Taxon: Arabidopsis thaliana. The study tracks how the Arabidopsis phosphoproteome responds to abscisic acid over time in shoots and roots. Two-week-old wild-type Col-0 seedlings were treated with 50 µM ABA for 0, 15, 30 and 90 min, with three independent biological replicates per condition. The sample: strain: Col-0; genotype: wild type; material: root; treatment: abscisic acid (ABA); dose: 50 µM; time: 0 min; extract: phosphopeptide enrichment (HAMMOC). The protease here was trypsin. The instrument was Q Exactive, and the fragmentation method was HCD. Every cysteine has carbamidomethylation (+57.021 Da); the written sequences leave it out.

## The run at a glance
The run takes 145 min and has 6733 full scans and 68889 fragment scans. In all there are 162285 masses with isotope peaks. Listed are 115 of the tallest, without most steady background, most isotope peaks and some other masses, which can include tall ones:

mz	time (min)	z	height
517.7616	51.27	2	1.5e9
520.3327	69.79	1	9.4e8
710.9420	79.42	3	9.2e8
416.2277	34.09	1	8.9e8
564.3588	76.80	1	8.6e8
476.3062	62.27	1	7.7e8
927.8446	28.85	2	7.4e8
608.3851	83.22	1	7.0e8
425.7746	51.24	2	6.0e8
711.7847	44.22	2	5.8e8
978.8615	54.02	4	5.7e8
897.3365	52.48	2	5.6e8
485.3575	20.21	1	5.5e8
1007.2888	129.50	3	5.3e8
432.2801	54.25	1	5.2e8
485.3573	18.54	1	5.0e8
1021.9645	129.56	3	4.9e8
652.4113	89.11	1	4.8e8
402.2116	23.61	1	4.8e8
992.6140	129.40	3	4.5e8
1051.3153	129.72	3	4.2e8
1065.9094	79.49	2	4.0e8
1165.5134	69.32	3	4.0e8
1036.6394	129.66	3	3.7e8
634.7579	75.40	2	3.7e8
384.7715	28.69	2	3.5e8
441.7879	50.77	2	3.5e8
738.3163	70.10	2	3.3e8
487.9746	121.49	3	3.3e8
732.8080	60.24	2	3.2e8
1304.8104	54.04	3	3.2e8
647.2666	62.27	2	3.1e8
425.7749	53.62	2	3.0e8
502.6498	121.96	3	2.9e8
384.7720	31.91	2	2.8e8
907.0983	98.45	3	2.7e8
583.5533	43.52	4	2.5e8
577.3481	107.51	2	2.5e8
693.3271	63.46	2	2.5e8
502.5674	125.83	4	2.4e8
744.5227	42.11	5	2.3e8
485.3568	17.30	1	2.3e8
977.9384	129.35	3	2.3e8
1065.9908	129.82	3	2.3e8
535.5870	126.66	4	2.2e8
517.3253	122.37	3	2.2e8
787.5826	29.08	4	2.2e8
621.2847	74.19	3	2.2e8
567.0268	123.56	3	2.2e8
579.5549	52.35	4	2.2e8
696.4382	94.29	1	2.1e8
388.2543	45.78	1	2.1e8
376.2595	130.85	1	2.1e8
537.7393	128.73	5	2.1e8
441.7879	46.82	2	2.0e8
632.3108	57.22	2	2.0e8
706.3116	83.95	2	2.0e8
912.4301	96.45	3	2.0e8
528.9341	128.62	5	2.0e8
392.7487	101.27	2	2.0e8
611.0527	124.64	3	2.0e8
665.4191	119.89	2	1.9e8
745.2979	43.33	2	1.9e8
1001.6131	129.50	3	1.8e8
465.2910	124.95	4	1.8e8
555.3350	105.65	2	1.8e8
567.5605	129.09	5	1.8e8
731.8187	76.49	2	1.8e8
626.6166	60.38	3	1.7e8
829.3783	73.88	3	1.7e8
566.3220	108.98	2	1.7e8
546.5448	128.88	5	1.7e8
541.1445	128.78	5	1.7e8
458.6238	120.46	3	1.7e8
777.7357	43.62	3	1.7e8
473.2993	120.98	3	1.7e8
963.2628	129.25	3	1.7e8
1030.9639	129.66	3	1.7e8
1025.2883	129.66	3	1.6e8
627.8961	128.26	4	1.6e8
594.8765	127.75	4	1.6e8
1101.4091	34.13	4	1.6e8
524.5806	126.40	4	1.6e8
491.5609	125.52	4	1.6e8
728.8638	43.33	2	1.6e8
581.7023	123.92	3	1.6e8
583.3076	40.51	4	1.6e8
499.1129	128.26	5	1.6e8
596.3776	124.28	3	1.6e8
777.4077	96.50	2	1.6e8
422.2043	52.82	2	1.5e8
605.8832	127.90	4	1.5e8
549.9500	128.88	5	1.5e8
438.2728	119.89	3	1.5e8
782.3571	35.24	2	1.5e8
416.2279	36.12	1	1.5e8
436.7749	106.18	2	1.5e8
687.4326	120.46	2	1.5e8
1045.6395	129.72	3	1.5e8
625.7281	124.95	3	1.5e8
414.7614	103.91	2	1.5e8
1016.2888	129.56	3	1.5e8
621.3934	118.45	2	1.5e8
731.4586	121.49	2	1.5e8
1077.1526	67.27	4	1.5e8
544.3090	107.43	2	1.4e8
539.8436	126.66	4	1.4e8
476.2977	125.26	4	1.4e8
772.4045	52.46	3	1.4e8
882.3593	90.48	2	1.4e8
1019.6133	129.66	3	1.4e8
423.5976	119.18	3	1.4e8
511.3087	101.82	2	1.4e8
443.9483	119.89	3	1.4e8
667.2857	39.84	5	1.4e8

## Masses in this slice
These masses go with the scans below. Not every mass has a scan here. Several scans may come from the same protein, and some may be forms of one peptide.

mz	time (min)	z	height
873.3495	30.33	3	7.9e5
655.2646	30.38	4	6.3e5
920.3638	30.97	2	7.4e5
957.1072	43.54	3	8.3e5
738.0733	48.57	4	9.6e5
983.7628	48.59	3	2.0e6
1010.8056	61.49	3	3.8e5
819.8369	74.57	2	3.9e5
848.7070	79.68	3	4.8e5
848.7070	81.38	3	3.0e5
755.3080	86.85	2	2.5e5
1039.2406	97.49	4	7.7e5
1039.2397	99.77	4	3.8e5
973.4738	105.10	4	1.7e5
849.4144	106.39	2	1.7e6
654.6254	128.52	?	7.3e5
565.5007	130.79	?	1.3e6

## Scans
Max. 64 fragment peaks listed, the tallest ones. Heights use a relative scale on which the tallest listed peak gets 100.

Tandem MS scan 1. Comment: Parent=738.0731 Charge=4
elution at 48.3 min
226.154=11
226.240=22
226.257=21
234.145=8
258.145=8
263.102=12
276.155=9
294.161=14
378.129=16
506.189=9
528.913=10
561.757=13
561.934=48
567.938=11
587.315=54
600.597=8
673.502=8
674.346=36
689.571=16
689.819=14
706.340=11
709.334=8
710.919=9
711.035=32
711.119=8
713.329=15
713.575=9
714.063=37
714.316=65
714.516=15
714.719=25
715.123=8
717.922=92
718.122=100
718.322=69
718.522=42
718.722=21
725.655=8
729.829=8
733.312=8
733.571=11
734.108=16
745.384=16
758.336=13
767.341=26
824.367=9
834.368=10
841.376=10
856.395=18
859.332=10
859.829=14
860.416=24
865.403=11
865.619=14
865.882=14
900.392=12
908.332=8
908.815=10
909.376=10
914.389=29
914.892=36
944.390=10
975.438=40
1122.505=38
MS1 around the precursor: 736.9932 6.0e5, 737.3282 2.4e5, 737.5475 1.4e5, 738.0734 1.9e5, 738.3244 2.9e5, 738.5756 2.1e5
Matches:
* KPPPPPPHTSSS(ph)SSS(ph)PVFDDASPQQSK, probability 0.10
* KPPPPPPHTSS(ph)SSSS(ph)PVFDDASPQQSK, probability 0.10
* KPPPPPPHTSSSS(ph)SS(ph)PVFDDASPQQSK, probability 0.10
* KPPPPPPHTS(ph)SSSSS(ph)PVFDDASPQQSK, probability 0.10
Same sequence; the site is what is uncertain.
Protein: TOM1-like protein 4 (TOL4, Q6NQK0), if the peptide is right
Labelled peaks, taking the likeliest candidate: {"234.145": "y2", "587.315": "y5", "294.161": "y5^2+", "674.346": "y6", "745.384": "y7", "860.416": "y8", "975.438": "y9", "1122.505": "y10", "561.757": "y10^2+", "226.154": "b2", "914.389": "b17^2+", "767.341": "b15-H3PO4^2+", "865.403": "b17-H3PO4^2+", "713.575": "p-H3PO4^4+", "733.571": "p-H2O^4+", "378.129": "internal FDD", "914.892": "b17^2+ isotope"}

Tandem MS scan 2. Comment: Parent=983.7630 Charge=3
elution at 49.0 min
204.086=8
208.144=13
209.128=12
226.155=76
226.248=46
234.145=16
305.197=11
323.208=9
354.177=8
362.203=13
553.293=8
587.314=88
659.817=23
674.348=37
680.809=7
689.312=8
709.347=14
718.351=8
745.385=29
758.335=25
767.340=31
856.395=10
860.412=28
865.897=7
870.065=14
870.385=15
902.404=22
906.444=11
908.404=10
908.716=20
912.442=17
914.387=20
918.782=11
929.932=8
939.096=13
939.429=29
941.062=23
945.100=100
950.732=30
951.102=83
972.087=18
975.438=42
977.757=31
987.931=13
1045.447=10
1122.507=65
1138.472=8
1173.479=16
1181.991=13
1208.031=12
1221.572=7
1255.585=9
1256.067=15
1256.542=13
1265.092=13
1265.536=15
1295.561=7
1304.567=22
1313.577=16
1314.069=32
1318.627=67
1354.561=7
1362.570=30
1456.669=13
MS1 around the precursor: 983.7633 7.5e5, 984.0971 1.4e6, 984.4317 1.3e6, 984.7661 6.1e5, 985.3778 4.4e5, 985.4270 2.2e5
Matches:
* KPPPPPPHTSS(ph)SSSS(ph)PVFDDASPQQSK, probability 0.35
* KPPPPPPHTS(ph)SSSSS(ph)PVFDDASPQQSK, probability 0.20
* KPPPPPPHT(ph)SSSSSS(ph)PVFDDASPQQSK, probability 0.10
* KPPPPPPHTSS(ph)SSS(ph)SPVFDDASPQQSK, probability 0.05
Same sequence; the site is what is uncertain.
Protein: TOM1-like protein 4 (TOL4, Q6NQK0), if the peptide is right
Labelled peaks, taking the likeliest candidate: {"234.145": "y2", "362.203": "y3", "587.314": "y5", "674.348": "y6", "745.385": "y7", "860.412": "y8", "975.438": "y9", "1122.507": "y10", "1221.572": "y11", "1318.627": "y12", "659.817": "y12^2+", "1362.570": "y25^2+", "908.716": "y25^3+", "941.062": "y26^3+", "226.155": "b2", "323.208": "b3", "689.312": "b13^2+", "914.387": "b17^2+", "987.931": "b18^2+", "1045.447": "b19^2+", "1138.472": "b21^2+", "1181.991": "b22^2+", "1313.577": "y25-H3PO4^2+", "208.144": "b2-H2O", "209.128": "b2-NH3", "305.197": "b3-H2O", "553.293": "b11-H3PO4^2+", "767.340": "b15-H3PO4^2+", "1173.479": "b22-NH3^2+", "951.102": "p-H3PO4^3+", "977.757": "p-H2O^3+", "354.177": "internal PQQ", "1314.069": "y25-H3PO4^2+ isotope"}

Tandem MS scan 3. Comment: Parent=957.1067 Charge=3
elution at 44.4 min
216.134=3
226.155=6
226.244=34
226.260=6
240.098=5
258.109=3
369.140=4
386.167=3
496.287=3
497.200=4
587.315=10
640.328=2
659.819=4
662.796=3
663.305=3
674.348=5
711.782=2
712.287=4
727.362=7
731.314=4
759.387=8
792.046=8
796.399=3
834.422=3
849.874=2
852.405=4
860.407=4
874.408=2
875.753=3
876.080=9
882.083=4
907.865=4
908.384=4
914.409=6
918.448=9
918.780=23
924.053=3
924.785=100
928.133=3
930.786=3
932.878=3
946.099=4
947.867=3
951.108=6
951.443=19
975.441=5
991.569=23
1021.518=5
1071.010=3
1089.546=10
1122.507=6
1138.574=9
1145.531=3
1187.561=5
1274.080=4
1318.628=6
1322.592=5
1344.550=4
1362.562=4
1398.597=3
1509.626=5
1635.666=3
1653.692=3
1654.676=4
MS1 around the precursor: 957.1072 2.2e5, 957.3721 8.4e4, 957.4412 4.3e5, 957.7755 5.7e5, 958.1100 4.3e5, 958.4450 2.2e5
Matches:
* KPPPPPPHTSSSS(ph)SSPVFDDASPQQSK, probability 0.25
* KPPPPPPHTSSSSSS(ph)PVFDDASPQQSK, probability 0.15
* KPPPPPPHTS(ph)SSSSSPVFDDASPQQSK, probability 0.15
* KPPPPPPHTSS(ph)SSSSPVFDDASPQQSK, probability 0.15
Same sequence; the site is what is uncertain.
Protein: TOM1-like protein 4 (TOL4, Q6NQK0), if the peptide is right
Labelled peaks, taking the likeliest candidate: {"587.315": "y5", "674.348": "y6", "860.407": "y8", "975.441": "y9", "1122.507": "y10", "1318.628": "y12", "659.819": "y12^2+", "1322.592": "y25^2+", "914.409": "y26^3+", "226.155": "b2", "874.408": "b17^2+", "216.134": "y2-H2O", "908.384": "y17-H2O^2+", "640.328": "b13-H3PO4^2+", "951.108": "p-H2O^3+", "951.443": "p-H2O^3+ isotope"}

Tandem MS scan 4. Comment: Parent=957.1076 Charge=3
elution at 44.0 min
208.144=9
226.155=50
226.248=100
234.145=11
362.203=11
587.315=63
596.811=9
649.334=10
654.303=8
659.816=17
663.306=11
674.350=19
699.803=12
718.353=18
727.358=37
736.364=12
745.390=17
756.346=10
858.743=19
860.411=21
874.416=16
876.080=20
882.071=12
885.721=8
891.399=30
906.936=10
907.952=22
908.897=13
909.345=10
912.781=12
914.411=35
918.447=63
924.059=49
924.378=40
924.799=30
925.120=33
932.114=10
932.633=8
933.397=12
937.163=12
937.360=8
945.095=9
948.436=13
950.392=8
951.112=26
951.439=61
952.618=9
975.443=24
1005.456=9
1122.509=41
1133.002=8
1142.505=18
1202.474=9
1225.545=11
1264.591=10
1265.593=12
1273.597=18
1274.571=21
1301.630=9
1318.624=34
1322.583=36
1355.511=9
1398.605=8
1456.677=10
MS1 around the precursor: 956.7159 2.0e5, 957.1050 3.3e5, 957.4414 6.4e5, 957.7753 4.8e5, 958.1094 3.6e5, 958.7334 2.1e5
Matches:
* KPPPPPPHTSSSSSS(ph)PVFDDASPQQSK, probability 0.45
* KPPPPPPHTSSS(ph)SSSPVFDDASPQQSK, probability 0.10
* KPPPPPPHTSSSSS(ph)SPVFDDASPQQSK, probability 0.10
* KPPPPPPHTSS(ph)SSSSPVFDDASPQQSK, probability 0.10
Same sequence; the site is what is uncertain.
Protein: TOM1-like protein 4 (TOL4, Q6NQK0), if the peptide is right
Labelled peaks, taking the likeliest candidate: {"234.145": "y2", "362.203": "y3", "587.315": "y5", "674.350": "y6", "745.390": "y7", "860.411": "y8", "975.443": "y9", "1122.509": "y10", "1318.624": "y12", "659.816": "y12^2+", "1225.545": "y23^2+", "1322.583": "y25^2+", "914.411": "y26^3+", "226.155": "b2", "649.334": "b13^2+", "874.416": "b17^2+", "1005.456": "b19^2+", "1273.597": "y25-H3PO4^2+", "208.144": "b2-H2O", "596.811": "b12-H2O^2+", "727.358": "b15-H3PO4^2+", "1133.002": "b22-H2O^2+", "951.112": "p-H2O^3+", "951.439": "p-NH3^3+"}

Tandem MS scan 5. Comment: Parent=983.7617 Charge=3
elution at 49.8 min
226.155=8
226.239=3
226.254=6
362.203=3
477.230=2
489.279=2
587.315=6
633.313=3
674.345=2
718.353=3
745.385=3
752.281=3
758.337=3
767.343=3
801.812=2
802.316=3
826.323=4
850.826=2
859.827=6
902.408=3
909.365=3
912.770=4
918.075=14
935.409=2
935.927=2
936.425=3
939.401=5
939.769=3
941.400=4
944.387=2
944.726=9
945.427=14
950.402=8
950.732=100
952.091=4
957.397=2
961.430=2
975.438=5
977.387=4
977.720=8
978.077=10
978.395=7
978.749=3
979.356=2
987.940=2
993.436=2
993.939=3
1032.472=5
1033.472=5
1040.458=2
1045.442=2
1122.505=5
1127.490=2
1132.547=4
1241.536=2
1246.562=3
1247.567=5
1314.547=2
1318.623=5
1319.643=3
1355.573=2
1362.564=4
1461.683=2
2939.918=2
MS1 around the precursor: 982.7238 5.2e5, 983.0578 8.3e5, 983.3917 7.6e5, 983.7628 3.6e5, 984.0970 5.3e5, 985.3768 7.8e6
Matches:
* KPPPPPPHTS(ph)SSSSS(ph)PVFDDASPQQSK, probability 0.10
* KPPPPPPHTSS(ph)SSSS(ph)PVFDDASPQQSK, probability 0.10
* KPPPPPPHTSSSS(ph)SS(ph)PVFDDASPQQSK, probability 0.10
* KPPPPPPHTSSS(ph)SSS(ph)PVFDDASPQQSK, probability 0.10
Same sequence; the site is what is uncertain.
Protein: TOM1-like protein 4 (TOL4, Q6NQK0), if the peptide is right
Labelled peaks, taking the likeliest candidate: {"362.203": "y3", "587.315": "y5", "674.345": "y6", "745.385": "y7", "975.438": "y9", "1122.505": "y10", "1318.623": "y12", "1362.564": "y25^2+", "226.155": "b2", "1045.442": "b19^2+", "767.343": "b15-H3PO4^2+", "978.077": "p-NH3^3+"}

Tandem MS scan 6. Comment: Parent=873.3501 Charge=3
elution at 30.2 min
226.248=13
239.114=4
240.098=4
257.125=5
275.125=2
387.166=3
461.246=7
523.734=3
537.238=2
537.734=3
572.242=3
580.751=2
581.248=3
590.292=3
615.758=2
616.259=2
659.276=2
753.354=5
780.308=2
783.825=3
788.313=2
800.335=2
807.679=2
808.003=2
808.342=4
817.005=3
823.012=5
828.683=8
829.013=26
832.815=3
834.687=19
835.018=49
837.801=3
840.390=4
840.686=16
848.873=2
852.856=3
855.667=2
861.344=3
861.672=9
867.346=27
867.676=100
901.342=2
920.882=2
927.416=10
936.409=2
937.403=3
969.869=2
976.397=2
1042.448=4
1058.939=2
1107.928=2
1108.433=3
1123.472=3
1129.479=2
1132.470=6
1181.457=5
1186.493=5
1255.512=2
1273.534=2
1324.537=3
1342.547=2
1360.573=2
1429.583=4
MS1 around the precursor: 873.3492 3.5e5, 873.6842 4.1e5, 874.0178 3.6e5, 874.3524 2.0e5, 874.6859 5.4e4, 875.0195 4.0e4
Matches:
* QQFFEHHHS(ph)SSGSDSSYEGQTR, probability 0.85
* QQFFEHHHSS(ph)SGSDSSYEGQTR, probability 0.10
Same sequence; the site is what is uncertain.
Protein: TOM1-like protein 4 (TOL4, Q6NQK0)
Labelled peaks, taking the likeliest candidate: {"461.246": "y4", "590.292": "y5", "753.354": "y6", "840.390": "y7", "927.416": "y8", "1042.448": "y9", "1129.479": "y10", "1186.493": "y11", "1273.534": "y12", "1360.573": "y13", "832.815": "y15^2+", "901.342": "y16^2+", "969.869": "y17^2+", "1181.457": "y20^2+", "257.125": "b2", "1107.928": "b19^2+", "1255.512": "y12-H2O", "1342.547": "y13-H2O", "1429.583": "y14-H3PO4", "783.825": "y15-H3PO4^2+", "920.882": "y17-H3PO4^2+", "1132.470": "y20-H3PO4^2+", "239.114": "b2-H2O", "240.098": "b2-NH3", "387.166": "b3-NH3", "800.335": "b6-NH3", "936.409": "b7-H2O", "937.403": "b7-NH3", "537.238": "b8-H2O^2+", "537.734": "b8-NH3^2+", "580.751": "b9-H3PO4^2+", "837.801": "b14-NH3^2+", "1058.939": "b19-H3PO4^2+", "840.686": "p-H3PO4^3+", "867.346": "p-H2O^3+", "867.676": "p-NH3^3+", "275.125": "internal HH", "1108.433": "b19^2+ isotope"}

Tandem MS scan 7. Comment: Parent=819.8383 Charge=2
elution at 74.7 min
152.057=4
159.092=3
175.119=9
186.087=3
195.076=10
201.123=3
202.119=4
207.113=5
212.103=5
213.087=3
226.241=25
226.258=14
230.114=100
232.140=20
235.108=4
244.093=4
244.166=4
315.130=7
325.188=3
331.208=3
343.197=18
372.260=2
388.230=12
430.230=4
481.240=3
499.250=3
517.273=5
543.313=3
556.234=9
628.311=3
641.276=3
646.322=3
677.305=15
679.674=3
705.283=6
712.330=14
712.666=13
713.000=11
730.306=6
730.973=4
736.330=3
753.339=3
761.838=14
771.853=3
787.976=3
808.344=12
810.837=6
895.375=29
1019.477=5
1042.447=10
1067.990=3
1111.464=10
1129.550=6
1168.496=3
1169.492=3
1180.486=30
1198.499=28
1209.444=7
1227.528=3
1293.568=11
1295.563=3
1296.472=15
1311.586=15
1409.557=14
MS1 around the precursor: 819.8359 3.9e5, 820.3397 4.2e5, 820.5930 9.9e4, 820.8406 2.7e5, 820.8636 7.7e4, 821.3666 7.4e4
Matches:
* TQISS(ph)FSMCEGVGR, probability 0.99
Protein: Uncharacterized protein AT4g04630 (F4H6.15, Q9XEB6)
Labelled peaks: {"175.119": "y1", "232.140": "y2", "331.208": "y3", "388.230": "y4", "517.273": "y5", "677.305": "y6", "808.344": "y7", "895.375": "y8", "1042.447": "y9", "1209.444": "y10", "1296.472": "y11", "1409.557": "y12", "705.283": "y12^2+", "230.114": "b2", "343.197": "b3", "430.230": "b4", "1111.464": "y10-H3PO4", "556.234": "y10-H3PO4^2+", "1198.499": "y11-H3PO4", "1311.586": "y12-H3PO4", "212.103": "b2-H2O", "213.087": "b2-NH3", "325.188": "b3-H2O", "499.250": "b5-H3PO4", "646.322": "b6-H3PO4", "202.119": "a2", "810.837": "p-H2O^2+", "201.123": "internal IS", "207.113": "internal FS-CO", "235.108": "internal FS"}

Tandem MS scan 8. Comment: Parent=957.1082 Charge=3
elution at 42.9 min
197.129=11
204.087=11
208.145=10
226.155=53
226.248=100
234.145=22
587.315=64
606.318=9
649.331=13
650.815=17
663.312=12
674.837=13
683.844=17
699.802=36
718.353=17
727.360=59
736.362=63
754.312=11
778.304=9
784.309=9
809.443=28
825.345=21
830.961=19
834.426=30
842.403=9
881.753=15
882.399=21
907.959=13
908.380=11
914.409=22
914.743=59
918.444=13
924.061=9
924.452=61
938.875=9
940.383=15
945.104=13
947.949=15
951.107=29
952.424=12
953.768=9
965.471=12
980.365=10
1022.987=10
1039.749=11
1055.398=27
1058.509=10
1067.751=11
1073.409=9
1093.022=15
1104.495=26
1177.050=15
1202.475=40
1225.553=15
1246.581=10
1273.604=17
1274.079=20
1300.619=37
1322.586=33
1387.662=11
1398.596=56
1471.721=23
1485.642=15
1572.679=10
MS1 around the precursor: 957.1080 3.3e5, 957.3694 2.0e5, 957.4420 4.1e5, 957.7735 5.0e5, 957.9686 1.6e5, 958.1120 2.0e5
Matches:
* KPPPPPPHTSSSSSSPVFDDAS(ph)PQQSK, probability 0.99
Protein: TOM1-like protein 4 (TOL4, Q6NQK0)
Labelled peaks: {"234.145": "y2", "587.315": "y5", "754.312": "y6", "825.345": "y7", "940.383": "y8", "1055.398": "y9", "1202.475": "y10", "1398.596": "y12", "699.802": "y12^2+", "1485.642": "y13", "1322.586": "y25^2+", "914.409": "y26^3+", "226.155": "b2", "649.331": "b13^2+", "1471.721": "b15", "736.362": "b15^2+", "834.426": "b17^2+", "907.959": "b18^2+", "965.471": "b19^2+", "1022.987": "b20^2+", "1058.509": "b21^2+", "842.403": "y8-H3PO4", "1104.495": "y10-H3PO4", "1300.619": "y12-H3PO4", "650.815": "y12-H3PO4^2+", "1387.662": "y13-H3PO4", "908.380": "y17-H2O^2+", "1273.604": "y25-H3PO4^2+", "208.145": "b2-H2O", "683.844": "b14-H2O^2+", "1093.022": "b22-H3PO4^2+", "924.452": "p-H3PO4^3+", "951.107": "p-H2O^3+", "197.129": "internal PV", "914.743": "y26^3+ isotope"}

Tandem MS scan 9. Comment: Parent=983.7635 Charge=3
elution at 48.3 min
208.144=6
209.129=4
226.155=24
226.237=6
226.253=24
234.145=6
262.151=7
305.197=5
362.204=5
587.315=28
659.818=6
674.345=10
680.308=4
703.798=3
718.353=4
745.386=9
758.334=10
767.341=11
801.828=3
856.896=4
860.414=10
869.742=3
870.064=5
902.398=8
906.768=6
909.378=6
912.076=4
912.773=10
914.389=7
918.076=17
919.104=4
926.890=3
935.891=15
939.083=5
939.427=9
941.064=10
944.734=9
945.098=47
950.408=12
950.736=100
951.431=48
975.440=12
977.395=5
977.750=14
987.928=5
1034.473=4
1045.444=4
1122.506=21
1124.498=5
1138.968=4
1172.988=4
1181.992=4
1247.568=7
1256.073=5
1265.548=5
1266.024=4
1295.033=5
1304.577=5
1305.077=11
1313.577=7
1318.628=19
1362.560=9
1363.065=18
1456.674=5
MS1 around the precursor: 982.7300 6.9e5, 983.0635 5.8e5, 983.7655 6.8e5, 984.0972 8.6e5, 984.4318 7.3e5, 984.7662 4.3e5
Matches:
* KPPPPPPHTS(ph)SSS(ph)SSPVFDDASPQQSK, probability 0.10
* KPPPPPPHTSS(ph)SS(ph)SSPVFDDASPQQSK, probability 0.10
* KPPPPPPHTSSS(ph)S(ph)SSPVFDDASPQQSK, probability 0.10
* KPPPPPPHTSS(ph)S(ph)SSSPVFDDASPQQSK, probability 0.05
Same sequence; the site is what is uncertain.
Protein: TOM1-like protein 4 (TOL4, Q6NQK0), if the peptide is right
Labelled peaks, taking the likeliest candidate: {"234.145": "y2", "362.204": "y3", "587.315": "y5", "674.345": "y6", "745.386": "y7", "860.414": "y8", "975.440": "y9", "1122.506": "y10", "1318.628": "y12", "659.818": "y12^2+", "1362.560": "y25^2+", "941.064": "y26^3+", "226.155": "b2", "914.389": "b17^2+", "987.928": "b18^2+", "1045.444": "b19^2+", "1181.992": "b22^2+", "1313.577": "y25-H3PO4^2+", "208.144": "b2-H2O", "209.129": "b2-NH3", "305.197": "b3-H2O", "680.308": "b13-H3PO4^2+", "767.341": "b15-H3PO4^2+", "1172.988": "b22-H2O^2+", "977.750": "p-H2O^3+", "1363.065": "y25^2+ isotope"}

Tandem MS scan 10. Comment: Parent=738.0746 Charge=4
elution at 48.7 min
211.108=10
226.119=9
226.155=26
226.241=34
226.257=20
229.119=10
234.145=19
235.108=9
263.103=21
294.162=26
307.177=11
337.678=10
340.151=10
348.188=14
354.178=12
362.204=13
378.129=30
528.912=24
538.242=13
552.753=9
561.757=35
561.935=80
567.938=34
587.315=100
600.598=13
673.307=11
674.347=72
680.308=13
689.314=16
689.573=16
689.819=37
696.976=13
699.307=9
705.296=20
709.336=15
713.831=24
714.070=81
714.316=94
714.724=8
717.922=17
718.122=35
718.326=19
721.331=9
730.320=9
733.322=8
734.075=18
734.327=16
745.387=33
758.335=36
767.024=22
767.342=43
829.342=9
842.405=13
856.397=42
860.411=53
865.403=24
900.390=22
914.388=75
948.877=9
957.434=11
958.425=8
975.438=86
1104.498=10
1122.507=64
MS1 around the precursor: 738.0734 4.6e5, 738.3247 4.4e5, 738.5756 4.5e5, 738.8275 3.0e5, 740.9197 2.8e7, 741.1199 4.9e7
Matches:
* KPPPPPPHTSS(ph)SSSS(ph)PVFDDASPQQSK, probability 0.15
* KPPPPPPHTS(ph)SSSSS(ph)PVFDDASPQQSK, probability 0.10
* KPPPPPPHTSSS(ph)SSS(ph)PVFDDASPQQSK, probability 0.05
* KPPPPPPHTSSSS(ph)SS(ph)PVFDDASPQQSK, probability 0.05
Same sequence; the site is what is uncertain.
Protein: TOM1-like protein 4 (TOL4, Q6NQK0), if the peptide is right
Labelled peaks, taking the likeliest candidate: {"234.145": "y2", "362.204": "y3", "587.315": "y5", "294.162": "y5^2+", "674.347": "y6", "337.678": "y6^2+", "745.387": "y7", "860.411": "y8", "975.438": "y9", "1122.507": "y10", "561.757": "y10^2+", "226.155": "b2", "689.314": "b13^2+", "914.388": "b17^2+", "842.405": "y8-H2O", "957.434": "y9-H2O", "1104.498": "y10-H2O", "552.753": "y10-H2O^2+", "680.308": "b13-H2O^2+", "767.342": "b15-H3PO4^2+", "865.403": "b17-H3PO4^2+", "226.119": "internal PQ", "235.108": "internal FD-CO", "263.103": "internal FD", "354.178": "internal PQQ", "378.129": "internal FDD"}

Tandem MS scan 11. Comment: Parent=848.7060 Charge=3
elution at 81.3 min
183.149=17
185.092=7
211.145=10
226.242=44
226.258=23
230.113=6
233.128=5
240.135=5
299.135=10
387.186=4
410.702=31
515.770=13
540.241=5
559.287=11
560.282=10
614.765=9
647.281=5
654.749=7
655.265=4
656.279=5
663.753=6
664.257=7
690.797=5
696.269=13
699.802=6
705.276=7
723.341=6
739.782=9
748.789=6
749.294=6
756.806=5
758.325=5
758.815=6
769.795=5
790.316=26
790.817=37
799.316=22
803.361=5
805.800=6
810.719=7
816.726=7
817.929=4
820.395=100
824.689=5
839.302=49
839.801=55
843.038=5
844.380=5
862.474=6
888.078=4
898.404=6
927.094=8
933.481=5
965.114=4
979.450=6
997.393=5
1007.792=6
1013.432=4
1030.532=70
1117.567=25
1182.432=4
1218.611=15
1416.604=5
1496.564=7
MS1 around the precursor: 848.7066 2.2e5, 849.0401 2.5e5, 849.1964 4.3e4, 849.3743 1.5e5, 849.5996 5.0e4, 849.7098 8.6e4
Matches:
* SAAS(ph)PSGPNFDNTTSPLPYSNSPR, probability 0.80
* SAASPS(ph)GPNFDNTTSPLPYSNSPR, probability 0.10
Same sequence; the site is what is uncertain.
Protein: Mediator of RNA polymerase II transcription subunit 8 (MED8, Q4V3C1)
Labelled peaks, taking the likeliest candidate: {"560.282": "y5", "723.341": "y6", "820.395": "y7", "410.702": "y7^2+", "933.481": "y8", "1030.532": "y9", "515.770": "y9^2+", "1117.567": "y10", "559.287": "y10^2+", "1218.611": "y11", "230.113": "b3", "299.135": "b4-H3PO4", "540.241": "b7-H3PO4", "898.404": "b10-H3PO4", "1013.432": "b11-H3PO4", "1416.604": "b15-H3PO4", "1496.564": "b15-H2O", "843.038": "p-NH3^3+", "183.149": "internal PL-CO", "185.092": "internal PS", "211.145": "internal PL", "387.186": "internal TTSP"}

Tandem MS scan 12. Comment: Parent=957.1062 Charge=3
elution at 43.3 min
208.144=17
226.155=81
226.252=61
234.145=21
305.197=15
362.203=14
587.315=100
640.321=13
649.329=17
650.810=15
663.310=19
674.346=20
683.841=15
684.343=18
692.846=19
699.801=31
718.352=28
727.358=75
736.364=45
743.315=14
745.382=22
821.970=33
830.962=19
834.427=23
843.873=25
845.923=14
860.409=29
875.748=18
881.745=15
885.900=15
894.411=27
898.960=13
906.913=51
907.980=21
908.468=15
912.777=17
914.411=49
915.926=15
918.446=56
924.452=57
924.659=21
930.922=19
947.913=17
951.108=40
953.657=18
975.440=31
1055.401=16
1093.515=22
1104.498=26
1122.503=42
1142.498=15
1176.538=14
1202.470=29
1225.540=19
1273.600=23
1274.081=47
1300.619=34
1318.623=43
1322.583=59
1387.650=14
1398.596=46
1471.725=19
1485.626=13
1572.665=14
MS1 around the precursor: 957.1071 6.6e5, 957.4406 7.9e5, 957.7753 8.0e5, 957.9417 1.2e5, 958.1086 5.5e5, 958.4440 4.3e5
The same precursor as scan 8 and at about the same time. A modification may sit on another residue here, which would move the fragments between the two sites. The peaks in common include that scan's b2, b13^2+, y2, y5, y13, y25^2+ and y26^3+.
Matches:
* KPPPPPPHTSSSSSS(ph)PVFDDASPQQSK, probability 0.65
* KPPPPPPHTSSSSS(ph)SPVFDDASPQQSK, probability 0.05
* KPPPPPPHTS(ph)SSSSSPVFDDASPQQSK, probability 0.05
* KPPPPPPHTSS(ph)SSSSPVFDDASPQQSK, probability 0.05
Same sequence; the site is what is uncertain.
Protein: TOM1-like protein 4 (TOL4, Q6NQK0), if the peptide is right
Labelled peaks, taking the likeliest candidate: {"234.145": "y2", "362.203": "y3", "587.315": "y5", "674.346": "y6", "745.382": "y7", "860.409": "y8", "975.440": "y9", "1122.503": "y10", "1318.623": "y12", "1485.626": "y13", "743.315": "y13^2+", "1572.665": "y14", "1225.540": "y23^2+", "1322.583": "y25^2+", "914.411": "y26^3+", "226.155": "b2", "649.329": "b13^2+", "692.846": "b14^2+", "1104.498": "y10-H2O", "1300.619": "y12-H2O", "650.810": "y12-H2O^2+", "1387.650": "y13-H3PO4", "1176.538": "y23-H3PO4^2+", "1273.600": "y25-H3PO4^2+", "208.144": "b2-H2O", "305.197": "b3-H2O", "640.321": "b13-H2O^2+", "683.841": "b14-H2O^2+", "727.358": "b15-H3PO4^2+", "898.960": "b18-H3PO4^2+", "924.452": "p-H3PO4^3+", "951.108": "p-H2O^3+", "684.343": "b14-H2O^2+ isotope"}

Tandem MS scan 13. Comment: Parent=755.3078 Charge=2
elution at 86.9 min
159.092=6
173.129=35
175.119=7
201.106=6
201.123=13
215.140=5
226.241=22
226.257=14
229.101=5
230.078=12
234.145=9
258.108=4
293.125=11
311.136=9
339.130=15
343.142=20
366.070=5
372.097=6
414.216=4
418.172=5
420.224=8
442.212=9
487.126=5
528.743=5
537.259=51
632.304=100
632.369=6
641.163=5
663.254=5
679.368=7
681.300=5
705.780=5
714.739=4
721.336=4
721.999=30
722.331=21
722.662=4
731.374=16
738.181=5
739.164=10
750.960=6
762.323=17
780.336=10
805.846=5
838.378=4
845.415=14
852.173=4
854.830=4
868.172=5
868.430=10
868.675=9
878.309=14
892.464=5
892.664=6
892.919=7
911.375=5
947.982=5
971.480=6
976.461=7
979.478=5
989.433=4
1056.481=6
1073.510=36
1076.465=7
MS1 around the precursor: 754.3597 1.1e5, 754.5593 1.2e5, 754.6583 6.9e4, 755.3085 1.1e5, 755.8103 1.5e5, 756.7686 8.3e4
Matches:
* (pyro)-QS(ph)SAPMNVPDWSK, probability 0.75
* (pyro)-QSS(ph)APMNVPDWSK, probability 0.20
Same sequence; the site is what is uncertain.
Protein: Uncharacterized protein AT4g04630 (F4H6.15, Q9XEB6)
Labelled peaks, taking the likeliest candidate: {"234.145": "y2", "420.224": "y3", "632.304": "y5", "731.374": "y6", "845.415": "y7", "976.461": "y8", "1073.510": "y9", "537.259": "y9^2+", "366.070": "b3", "878.309": "b8", "1056.481": "y9-NH3", "528.743": "y9-NH3^2+", "339.130": "b4-H3PO4", "780.336": "b8-H3PO4", "201.106": "internal PM-CO", "229.101": "internal PM", "343.142": "internal PMN", "442.212": "internal PMNV", "159.092": "immonium W"}

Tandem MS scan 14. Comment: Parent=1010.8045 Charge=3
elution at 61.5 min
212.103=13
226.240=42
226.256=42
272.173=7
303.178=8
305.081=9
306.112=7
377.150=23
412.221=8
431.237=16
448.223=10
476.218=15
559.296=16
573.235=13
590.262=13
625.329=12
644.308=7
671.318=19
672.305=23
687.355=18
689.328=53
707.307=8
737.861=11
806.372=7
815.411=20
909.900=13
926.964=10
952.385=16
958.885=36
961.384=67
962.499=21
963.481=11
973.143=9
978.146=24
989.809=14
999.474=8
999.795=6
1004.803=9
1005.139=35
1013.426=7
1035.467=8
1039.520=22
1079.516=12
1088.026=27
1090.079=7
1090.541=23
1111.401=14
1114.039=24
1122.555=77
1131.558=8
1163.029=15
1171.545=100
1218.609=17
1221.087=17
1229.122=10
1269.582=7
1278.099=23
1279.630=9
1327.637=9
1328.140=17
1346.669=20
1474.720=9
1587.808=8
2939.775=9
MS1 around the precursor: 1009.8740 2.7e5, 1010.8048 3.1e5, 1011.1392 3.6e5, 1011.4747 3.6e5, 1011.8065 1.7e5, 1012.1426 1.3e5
Matches:
* ATGM(ox)VNVPS(ph)PQHQIQQQQFQQQQQR, probability 0.99
Protein: Mediator of RNA polymerase II transcription subunit 8 (MED8, Q4V3C1)
Labelled peaks: {"303.178": "y2", "431.237": "y3", "559.296": "y4", "687.355": "y5", "815.411": "y6", "1090.541": "y8", "1218.609": "y9", "1346.669": "y10", "1474.720": "y11", "737.861": "y11^2+", "1587.808": "y12", "926.964": "y14^2+", "1039.520": "y16^2+", "1171.545": "y18^2+", "1221.087": "y19^2+", "1278.099": "y20^2+", "1327.637": "y21^2+", "377.150": "b4", "476.218": "b5", "590.262": "b6", "689.328": "b7", "1122.555": "y18-H3PO4^2+", "1163.029": "y18-NH3^2+", "1229.122": "y20-H3PO4^2+", "1269.582": "y20-NH3^2+", "212.103": "b3-H2O", "412.221": "b5-CH4SO", "573.235": "b6-NH3", "625.329": "b7-CH4SO", "671.318": "b7-H2O", "672.305": "b7-NH3", "448.223": "a5", "978.146": "p-H3PO4^3+", "1004.803": "p-H2O^3+", "1005.139": "p-NH3^3+", "306.112": "internal TGM(ox)", "1328.140": "y21^2+ isotope"}

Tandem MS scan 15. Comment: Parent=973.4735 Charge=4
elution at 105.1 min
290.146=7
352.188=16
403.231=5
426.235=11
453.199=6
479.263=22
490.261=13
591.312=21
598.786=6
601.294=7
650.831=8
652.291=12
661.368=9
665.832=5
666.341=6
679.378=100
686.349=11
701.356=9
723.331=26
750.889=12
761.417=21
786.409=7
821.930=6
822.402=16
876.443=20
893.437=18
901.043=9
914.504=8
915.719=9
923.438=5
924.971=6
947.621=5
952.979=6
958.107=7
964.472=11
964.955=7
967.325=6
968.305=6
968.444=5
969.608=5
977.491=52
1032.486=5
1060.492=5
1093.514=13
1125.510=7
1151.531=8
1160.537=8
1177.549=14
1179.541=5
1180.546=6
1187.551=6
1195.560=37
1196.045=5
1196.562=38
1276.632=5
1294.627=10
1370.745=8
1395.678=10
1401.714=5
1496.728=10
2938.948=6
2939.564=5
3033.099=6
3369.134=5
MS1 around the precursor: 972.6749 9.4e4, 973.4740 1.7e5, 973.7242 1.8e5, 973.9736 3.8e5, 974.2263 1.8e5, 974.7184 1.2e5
Matches: no confident match

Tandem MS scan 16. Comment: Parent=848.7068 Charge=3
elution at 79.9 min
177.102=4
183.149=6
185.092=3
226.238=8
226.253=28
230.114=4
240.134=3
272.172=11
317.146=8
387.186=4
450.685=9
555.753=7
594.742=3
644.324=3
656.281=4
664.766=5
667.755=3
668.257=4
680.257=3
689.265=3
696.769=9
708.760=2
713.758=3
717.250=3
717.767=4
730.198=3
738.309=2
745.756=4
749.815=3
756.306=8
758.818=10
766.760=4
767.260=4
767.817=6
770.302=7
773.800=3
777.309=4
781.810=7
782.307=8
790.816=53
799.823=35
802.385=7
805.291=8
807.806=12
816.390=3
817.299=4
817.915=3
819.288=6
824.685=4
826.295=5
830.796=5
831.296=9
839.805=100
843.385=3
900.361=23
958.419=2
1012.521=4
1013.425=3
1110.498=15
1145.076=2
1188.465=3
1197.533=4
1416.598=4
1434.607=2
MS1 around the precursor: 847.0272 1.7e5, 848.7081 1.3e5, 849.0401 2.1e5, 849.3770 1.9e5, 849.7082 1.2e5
Matches:
* SAASPSGPNFDNTTSPLPYSNS(ph)PR, probability 0.75
* SAASPSGPNFDNTTSPLPYS(ph)NSPR, probability 0.15
Same sequence; the site is what is uncertain.
Protein: Mediator of RNA polymerase II transcription subunit 8 (MED8, Q4V3C1)
Labelled peaks, taking the likeliest candidate: {"272.172": "y2", "900.361": "y7", "450.685": "y7^2+", "1110.498": "y9", "555.753": "y9^2+", "1197.533": "y10", "230.114": "b3", "317.146": "b4", "1434.607": "b15", "802.385": "y7-H3PO4", "1012.521": "y9-H3PO4", "1416.598": "b15-H2O"}

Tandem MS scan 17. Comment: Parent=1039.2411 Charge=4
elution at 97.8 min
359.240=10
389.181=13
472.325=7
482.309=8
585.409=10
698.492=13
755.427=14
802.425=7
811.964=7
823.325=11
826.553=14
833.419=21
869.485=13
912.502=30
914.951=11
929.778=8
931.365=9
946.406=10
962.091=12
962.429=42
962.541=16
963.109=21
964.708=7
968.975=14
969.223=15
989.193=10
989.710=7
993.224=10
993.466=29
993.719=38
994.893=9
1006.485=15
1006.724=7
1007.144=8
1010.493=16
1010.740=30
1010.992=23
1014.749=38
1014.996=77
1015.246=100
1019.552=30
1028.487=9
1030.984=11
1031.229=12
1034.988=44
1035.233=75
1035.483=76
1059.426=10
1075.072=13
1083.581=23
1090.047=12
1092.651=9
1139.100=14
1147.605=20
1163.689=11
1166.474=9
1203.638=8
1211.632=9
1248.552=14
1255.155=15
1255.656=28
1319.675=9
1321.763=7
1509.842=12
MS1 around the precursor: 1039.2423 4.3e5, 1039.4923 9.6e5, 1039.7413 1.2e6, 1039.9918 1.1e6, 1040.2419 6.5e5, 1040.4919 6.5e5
Matches:
* S(ph)PSQVHHYGNNNTESQQQDVSNLSTSAAEHQILILAR, probability 0.85
* SPS(ph)QVHHYGNNNTESQQQDVSNLSTSAAEHQILILAR, probability 0.05
Same sequence; the site is what is uncertain.
Protein: Protein GRIP (GRIP, Q8S2T0)
Labelled peaks, taking the likeliest candidate: {"359.240": "y3", "472.325": "y4", "585.409": "y5", "698.492": "y6", "826.553": "y7", "482.309": "y8^2+", "1092.651": "y9", "1163.689": "y10", "1321.763": "y12", "1509.842": "y14", "755.427": "y14^2+", "811.964": "y15^2+", "912.502": "y17^2+", "1019.552": "y19^2+", "1083.581": "y20^2+", "1147.605": "y21^2+", "1211.632": "y22^2+", "1255.155": "y23^2+", "1319.675": "y24^2+", "823.325": "b14^2+", "994.893": "b17^2+", "1075.072": "y20-NH3^2+", "1139.100": "y21-NH3^2+", "1014.749": "p-H3PO4^4+", "1034.988": "p-NH3^4+", "1014.996": "p-H3PO4^4+ isotope", "1015.246": "p-H3PO4^4+ 2nd isotope", "1035.233": "p-NH3^4+ isotope", "1035.483": "p-NH3^4+ 2nd isotope", "1255.656": "y23^2+ isotope"}

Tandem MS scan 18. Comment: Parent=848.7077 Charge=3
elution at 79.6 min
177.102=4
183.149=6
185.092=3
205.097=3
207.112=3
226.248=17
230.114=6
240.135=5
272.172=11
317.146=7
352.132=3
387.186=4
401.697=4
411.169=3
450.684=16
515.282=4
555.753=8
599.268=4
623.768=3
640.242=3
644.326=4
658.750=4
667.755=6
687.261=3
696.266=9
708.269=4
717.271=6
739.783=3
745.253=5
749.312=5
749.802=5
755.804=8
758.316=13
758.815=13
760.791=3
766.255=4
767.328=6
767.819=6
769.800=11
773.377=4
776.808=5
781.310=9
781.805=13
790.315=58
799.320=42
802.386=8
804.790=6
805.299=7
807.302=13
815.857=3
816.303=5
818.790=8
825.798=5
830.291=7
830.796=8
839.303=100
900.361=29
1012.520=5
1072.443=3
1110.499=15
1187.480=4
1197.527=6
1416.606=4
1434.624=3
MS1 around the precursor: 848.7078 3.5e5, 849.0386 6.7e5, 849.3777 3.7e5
Matches:
* SAASPSGPNFDNTTSPLPYSNS(ph)PR, probability 0.75
* SAASPSGPNFDNTTSPLPYS(ph)NSPR, probability 0.15
Same sequence; the site is what is uncertain.
Protein: Mediator of RNA polymerase II transcription subunit 8 (MED8, Q4V3C1)
Labelled peaks, taking the likeliest candidate: {"272.172": "y2", "640.242": "y5", "900.361": "y7", "450.684": "y7^2+", "1110.499": "y9", "555.753": "y9^2+", "1197.527": "y10", "599.268": "y10^2+", "230.114": "b3", "317.146": "b4", "1434.624": "b15", "802.386": "y7-H3PO4", "401.697": "y7-H3PO4^2+", "1012.520": "y9-H3PO4", "1416.606": "b15-H2O", "387.186": "internal TTSP"}

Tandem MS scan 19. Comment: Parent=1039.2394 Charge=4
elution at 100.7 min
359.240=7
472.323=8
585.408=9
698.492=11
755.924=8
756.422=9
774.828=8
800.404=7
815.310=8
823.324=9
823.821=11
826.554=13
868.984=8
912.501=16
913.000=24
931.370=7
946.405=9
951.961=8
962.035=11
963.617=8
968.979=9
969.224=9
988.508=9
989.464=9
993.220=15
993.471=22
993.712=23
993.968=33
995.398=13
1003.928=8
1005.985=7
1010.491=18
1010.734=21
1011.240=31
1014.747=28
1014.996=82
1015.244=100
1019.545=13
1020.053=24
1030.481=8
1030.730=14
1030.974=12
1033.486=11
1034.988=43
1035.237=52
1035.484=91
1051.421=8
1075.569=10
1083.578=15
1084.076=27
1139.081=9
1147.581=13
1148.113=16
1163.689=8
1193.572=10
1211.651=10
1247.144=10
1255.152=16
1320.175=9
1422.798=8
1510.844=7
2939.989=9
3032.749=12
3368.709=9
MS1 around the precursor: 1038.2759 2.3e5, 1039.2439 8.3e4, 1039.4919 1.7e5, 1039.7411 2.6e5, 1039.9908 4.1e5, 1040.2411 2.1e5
The same precursor as scan 17, but 3 min later. Recurring here: that scan's y5, y6, y7, y10, y17^2+, y19^2+, y20^2+ and y23^2+.
Matches:
* S(ph)PSQVHHYGNNNTESQQQDVSNLSTSAAEHQILILAR, probability 0.80
* SPS(ph)QVHHYGNNNTESQQQDVSNLSTSAAEHQILILAR, probability 0.05
Same sequence; the site is what is uncertain.
Protein: Protein GRIP (GRIP, Q8S2T0)
Labelled peaks, taking the likeliest candidate: {"359.240": "y3", "472.323": "y4", "585.408": "y5", "698.492": "y6", "826.554": "y7", "963.617": "y8", "1163.689": "y10", "1422.798": "y13", "868.984": "y16^2+", "912.501": "y17^2+", "962.035": "y18^2+", "1019.545": "y19^2+", "1083.578": "y20^2+", "1255.152": "y23^2+", "823.324": "b14^2+", "1014.747": "p-H3PO4^4+", "1034.988": "p-NH3^4+", "823.821": "b14^2+ isotope", "913.000": "y17^2+ isotope", "1014.996": "p-H3PO4^4+ isotope", "1015.244": "p-H3PO4^4+ 2nd isotope", "1020.053": "y19^2+ isotope", "1035.237": "p-NH3^4+ isotope", "1035.484": "p-NH3^4+ 2nd isotope", "1084.076": "y20^2+ isotope"}

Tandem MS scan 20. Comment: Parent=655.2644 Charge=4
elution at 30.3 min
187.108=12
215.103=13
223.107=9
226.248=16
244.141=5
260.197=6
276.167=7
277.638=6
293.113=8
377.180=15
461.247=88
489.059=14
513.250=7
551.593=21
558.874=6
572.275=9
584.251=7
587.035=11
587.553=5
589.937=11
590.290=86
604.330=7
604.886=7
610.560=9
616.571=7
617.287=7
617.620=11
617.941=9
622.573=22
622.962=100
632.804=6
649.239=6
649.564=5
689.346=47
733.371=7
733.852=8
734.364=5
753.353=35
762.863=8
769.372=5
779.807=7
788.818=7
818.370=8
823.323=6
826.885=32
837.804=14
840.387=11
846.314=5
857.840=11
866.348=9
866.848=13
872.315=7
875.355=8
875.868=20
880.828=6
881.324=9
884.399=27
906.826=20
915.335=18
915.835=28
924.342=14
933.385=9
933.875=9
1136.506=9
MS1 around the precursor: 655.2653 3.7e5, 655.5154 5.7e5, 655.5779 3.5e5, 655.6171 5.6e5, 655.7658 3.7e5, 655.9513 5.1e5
Matches:
* QQFFEHHHS(ph)SSGSDSSYEGQTR, probability 0.25
* QQFFEHHHSS(ph)SGSDSSYEGQTR, probability 0.20
* QQFFEHHHSSS(ph)GSDSSYEGQTR, probability 0.20
* QQFFEHHHSSSGS(ph)DSSYEGQTR, probability 0.15
Same sequence; the site is what is uncertain.
Protein: TOM1-like protein 4 (TOL4, Q6NQK0), if the peptide is right
Labelled peaks, taking the likeliest candidate: {"276.167": "y2", "461.247": "y4", "590.290": "y5", "753.353": "y6", "377.180": "y6^2+", "840.387": "y7", "846.314": "b14^2+", "622.573": "b16^3+", "572.275": "y5-H2O", "837.804": "b14-NH3^2+", "880.828": "b15-H2O^2+", "881.324": "b15-NH3^2+", "924.342": "b16-H2O^2+"}

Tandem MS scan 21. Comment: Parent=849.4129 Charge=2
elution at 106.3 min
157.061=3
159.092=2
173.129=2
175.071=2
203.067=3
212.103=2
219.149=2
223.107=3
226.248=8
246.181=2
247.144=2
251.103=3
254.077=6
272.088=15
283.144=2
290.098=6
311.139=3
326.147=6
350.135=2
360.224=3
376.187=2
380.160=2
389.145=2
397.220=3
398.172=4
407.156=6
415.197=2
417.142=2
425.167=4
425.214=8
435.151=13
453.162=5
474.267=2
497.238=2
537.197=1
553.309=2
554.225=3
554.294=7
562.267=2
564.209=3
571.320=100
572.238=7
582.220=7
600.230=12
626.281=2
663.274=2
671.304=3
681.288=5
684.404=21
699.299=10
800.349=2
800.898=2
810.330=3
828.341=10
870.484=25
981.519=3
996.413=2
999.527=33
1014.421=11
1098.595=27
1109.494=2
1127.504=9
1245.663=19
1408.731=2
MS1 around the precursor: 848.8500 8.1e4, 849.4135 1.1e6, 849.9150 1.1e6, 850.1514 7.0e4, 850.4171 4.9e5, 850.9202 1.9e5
Matches: none found

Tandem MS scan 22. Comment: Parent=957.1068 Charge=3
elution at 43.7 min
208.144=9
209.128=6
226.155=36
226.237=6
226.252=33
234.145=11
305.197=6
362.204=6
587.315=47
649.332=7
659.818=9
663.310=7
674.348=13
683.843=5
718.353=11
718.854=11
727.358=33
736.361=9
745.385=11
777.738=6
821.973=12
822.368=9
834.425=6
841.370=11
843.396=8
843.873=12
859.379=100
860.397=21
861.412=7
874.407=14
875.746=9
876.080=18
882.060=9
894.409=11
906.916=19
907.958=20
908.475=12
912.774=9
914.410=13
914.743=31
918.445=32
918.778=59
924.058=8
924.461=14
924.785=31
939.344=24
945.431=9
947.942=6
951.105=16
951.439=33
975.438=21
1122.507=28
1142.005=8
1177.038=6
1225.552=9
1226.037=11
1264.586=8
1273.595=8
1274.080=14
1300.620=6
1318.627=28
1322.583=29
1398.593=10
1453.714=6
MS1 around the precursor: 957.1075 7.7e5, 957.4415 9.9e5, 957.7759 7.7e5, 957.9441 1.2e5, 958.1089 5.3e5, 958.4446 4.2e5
Matches:
* KPPPPPPHTSSSSSS(ph)PVFDDASPQQSK, probability 0.30
* KPPPPPPHTSSSSS(ph)SPVFDDASPQQSK, probability 0.30
* KPPPPPPHTS(ph)SSSSSPVFDDASPQQSK, probability 0.10
* KPPPPPPHTSSSS(ph)SSPVFDDASPQQSK, probability 0.10
Same sequence; the site is what is uncertain.
Protein: TOM1-like protein 4 (TOL4, Q6NQK0), if the peptide is right
Labelled peaks, taking the likeliest candidate: {"234.145": "y2", "362.204": "y3", "587.315": "y5", "674.348": "y6", "745.385": "y7", "975.438": "y9", "1122.507": "y10", "1318.627": "y12", "659.818": "y12^2+", "1322.583": "y25^2+", "882.060": "y25^3+", "914.410": "y26^3+", "226.155": "b2", "649.332": "b13^2+", "874.407": "b17^2+", "947.942": "b18^2+", "1142.005": "b22^2+", "1300.620": "y12-H2O", "1273.595": "y25-H3PO4^2+", "208.144": "b2-H2O", "209.128": "b2-NH3", "305.197": "b3-H2O", "683.843": "b14-H2O^2+", "1453.714": "b15-H3PO4", "727.358": "b15-H3PO4^2+", "951.105": "p-H2O^3+", "951.439": "p-NH3^3+", "914.743": "y26^3+ isotope"}

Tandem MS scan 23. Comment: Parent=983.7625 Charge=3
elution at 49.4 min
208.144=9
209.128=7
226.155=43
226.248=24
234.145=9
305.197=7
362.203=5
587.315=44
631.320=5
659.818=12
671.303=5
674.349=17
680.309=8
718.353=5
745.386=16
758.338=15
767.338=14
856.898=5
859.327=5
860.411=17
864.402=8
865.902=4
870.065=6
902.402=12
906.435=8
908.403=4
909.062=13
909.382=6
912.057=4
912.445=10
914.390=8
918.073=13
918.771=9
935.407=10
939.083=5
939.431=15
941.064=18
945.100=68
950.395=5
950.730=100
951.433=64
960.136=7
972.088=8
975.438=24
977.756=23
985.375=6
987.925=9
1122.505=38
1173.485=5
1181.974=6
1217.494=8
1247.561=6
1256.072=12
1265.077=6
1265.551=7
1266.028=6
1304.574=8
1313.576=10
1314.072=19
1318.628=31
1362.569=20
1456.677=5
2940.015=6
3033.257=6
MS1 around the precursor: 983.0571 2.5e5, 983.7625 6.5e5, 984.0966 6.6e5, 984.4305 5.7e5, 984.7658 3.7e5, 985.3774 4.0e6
Matches:
* KPPPPPPHTS(ph)SSS(ph)SSPVFDDASPQQSK, probability 0.10
* KPPPPPPHTSS(ph)SS(ph)SSPVFDDASPQQSK, probability 0.10
* KPPPPPPHTSSS(ph)S(ph)SSPVFDDASPQQSK, probability 0.10
* KPPPPPPHTSS(ph)S(ph)SSSPVFDDASPQQSK, probability 0.05
Same sequence; the site is what is uncertain.
Protein: TOM1-like protein 4 (TOL4, Q6NQK0), if the peptide is right
Labelled peaks, taking the likeliest candidate: {"234.145": "y2", "362.203": "y3", "587.315": "y5", "674.349": "y6", "745.386": "y7", "860.411": "y8", "975.438": "y9", "1122.505": "y10", "1318.628": "y12", "659.818": "y12^2+", "1362.569": "y25^2+", "941.064": "y26^3+", "226.155": "b2", "914.390": "b17^2+", "987.925": "b18^2+", "1313.576": "y25-H3PO4^2+", "208.144": "b2-H2O", "209.128": "b2-NH3", "305.197": "b3-H2O", "680.309": "b13-H3PO4^2+", "767.338": "b15-H3PO4^2+", "977.756": "p-H2O^3+", "1314.072": "y25-H3PO4^2+ isotope"}

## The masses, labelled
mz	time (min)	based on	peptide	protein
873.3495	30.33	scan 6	QQFFEHHHS(ph)SSGSDSSYEGQTR (site uncertain)	TOL4
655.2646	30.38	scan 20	QQFFEHHHS(ph)SSGSDSSYEGQTR (only a guess)	TOL4, if the peptide is right
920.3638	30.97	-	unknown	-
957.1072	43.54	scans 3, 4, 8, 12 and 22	KPPPPPPHTSSSSSSPVFDDAS(ph)PQQSK	TOL4
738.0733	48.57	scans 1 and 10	KPPPPPPHTSS(ph)SSSS(ph)PVFDDASPQQSK (only a guess)	TOL4, if the peptide is right
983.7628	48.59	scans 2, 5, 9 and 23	KPPPPPPHTSS(ph)SSSS(ph)PVFDDASPQQSK (only a guess)	TOL4, if the peptide is right
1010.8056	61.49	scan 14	ATGM(ox)VNVPS(ph)PQHQIQQQQFQQQQQR	MED8
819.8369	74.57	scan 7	TQISS(ph)FSMCEGVGR	F4H6.15
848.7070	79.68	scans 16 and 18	SAASPSGPNFDNTTSPLPYSNS(ph)PR (site uncertain)	MED8
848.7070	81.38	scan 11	SAAS(ph)PSGPNFDNTTSPLPYSNSPR (site uncertain)	MED8
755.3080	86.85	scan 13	(pyro)-QS(ph)SAPMNVPDWSK (site uncertain)	F4H6.15
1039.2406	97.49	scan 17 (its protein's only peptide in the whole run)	S(ph)PSQVHHYGNNNTESQQQDVSNLSTSAAEHQILILAR (site uncertain)	GRIP (rests on one peptide)
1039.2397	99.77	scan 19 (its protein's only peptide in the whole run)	S(ph)PSQVHHYGNNNTESQQQDVSNLSTSAAEHQILILAR (site uncertain)	GRIP (rests on one peptide)
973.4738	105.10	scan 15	unknown	-
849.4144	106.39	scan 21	unknown	-
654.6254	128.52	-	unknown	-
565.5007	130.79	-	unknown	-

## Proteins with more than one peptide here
- Scans 6 and 8: 2 peptides of TOM1-like protein 4 (TOL4, Q6NQK0). These scans cover residues 339-365 and 384-405 of its 446 residues. Scans 1, 2, 3, 4, 5, 9, 10, 12, 20, 22 and 23 may belong here too.
- Scans 7 and 13: 2 peptides of Uncharacterized protein AT4g04630 (F4H6.15, Q9XEB6). These scans cover residues 77-89 and 133-146 of its 202 residues.
- Scans 11, 14, 16 and 18: 2 peptides of Mediator of RNA polymerase II transcription subunit 8 (MED8, Q4V3C1). These scans cover residues 261-309 of its 524 residues.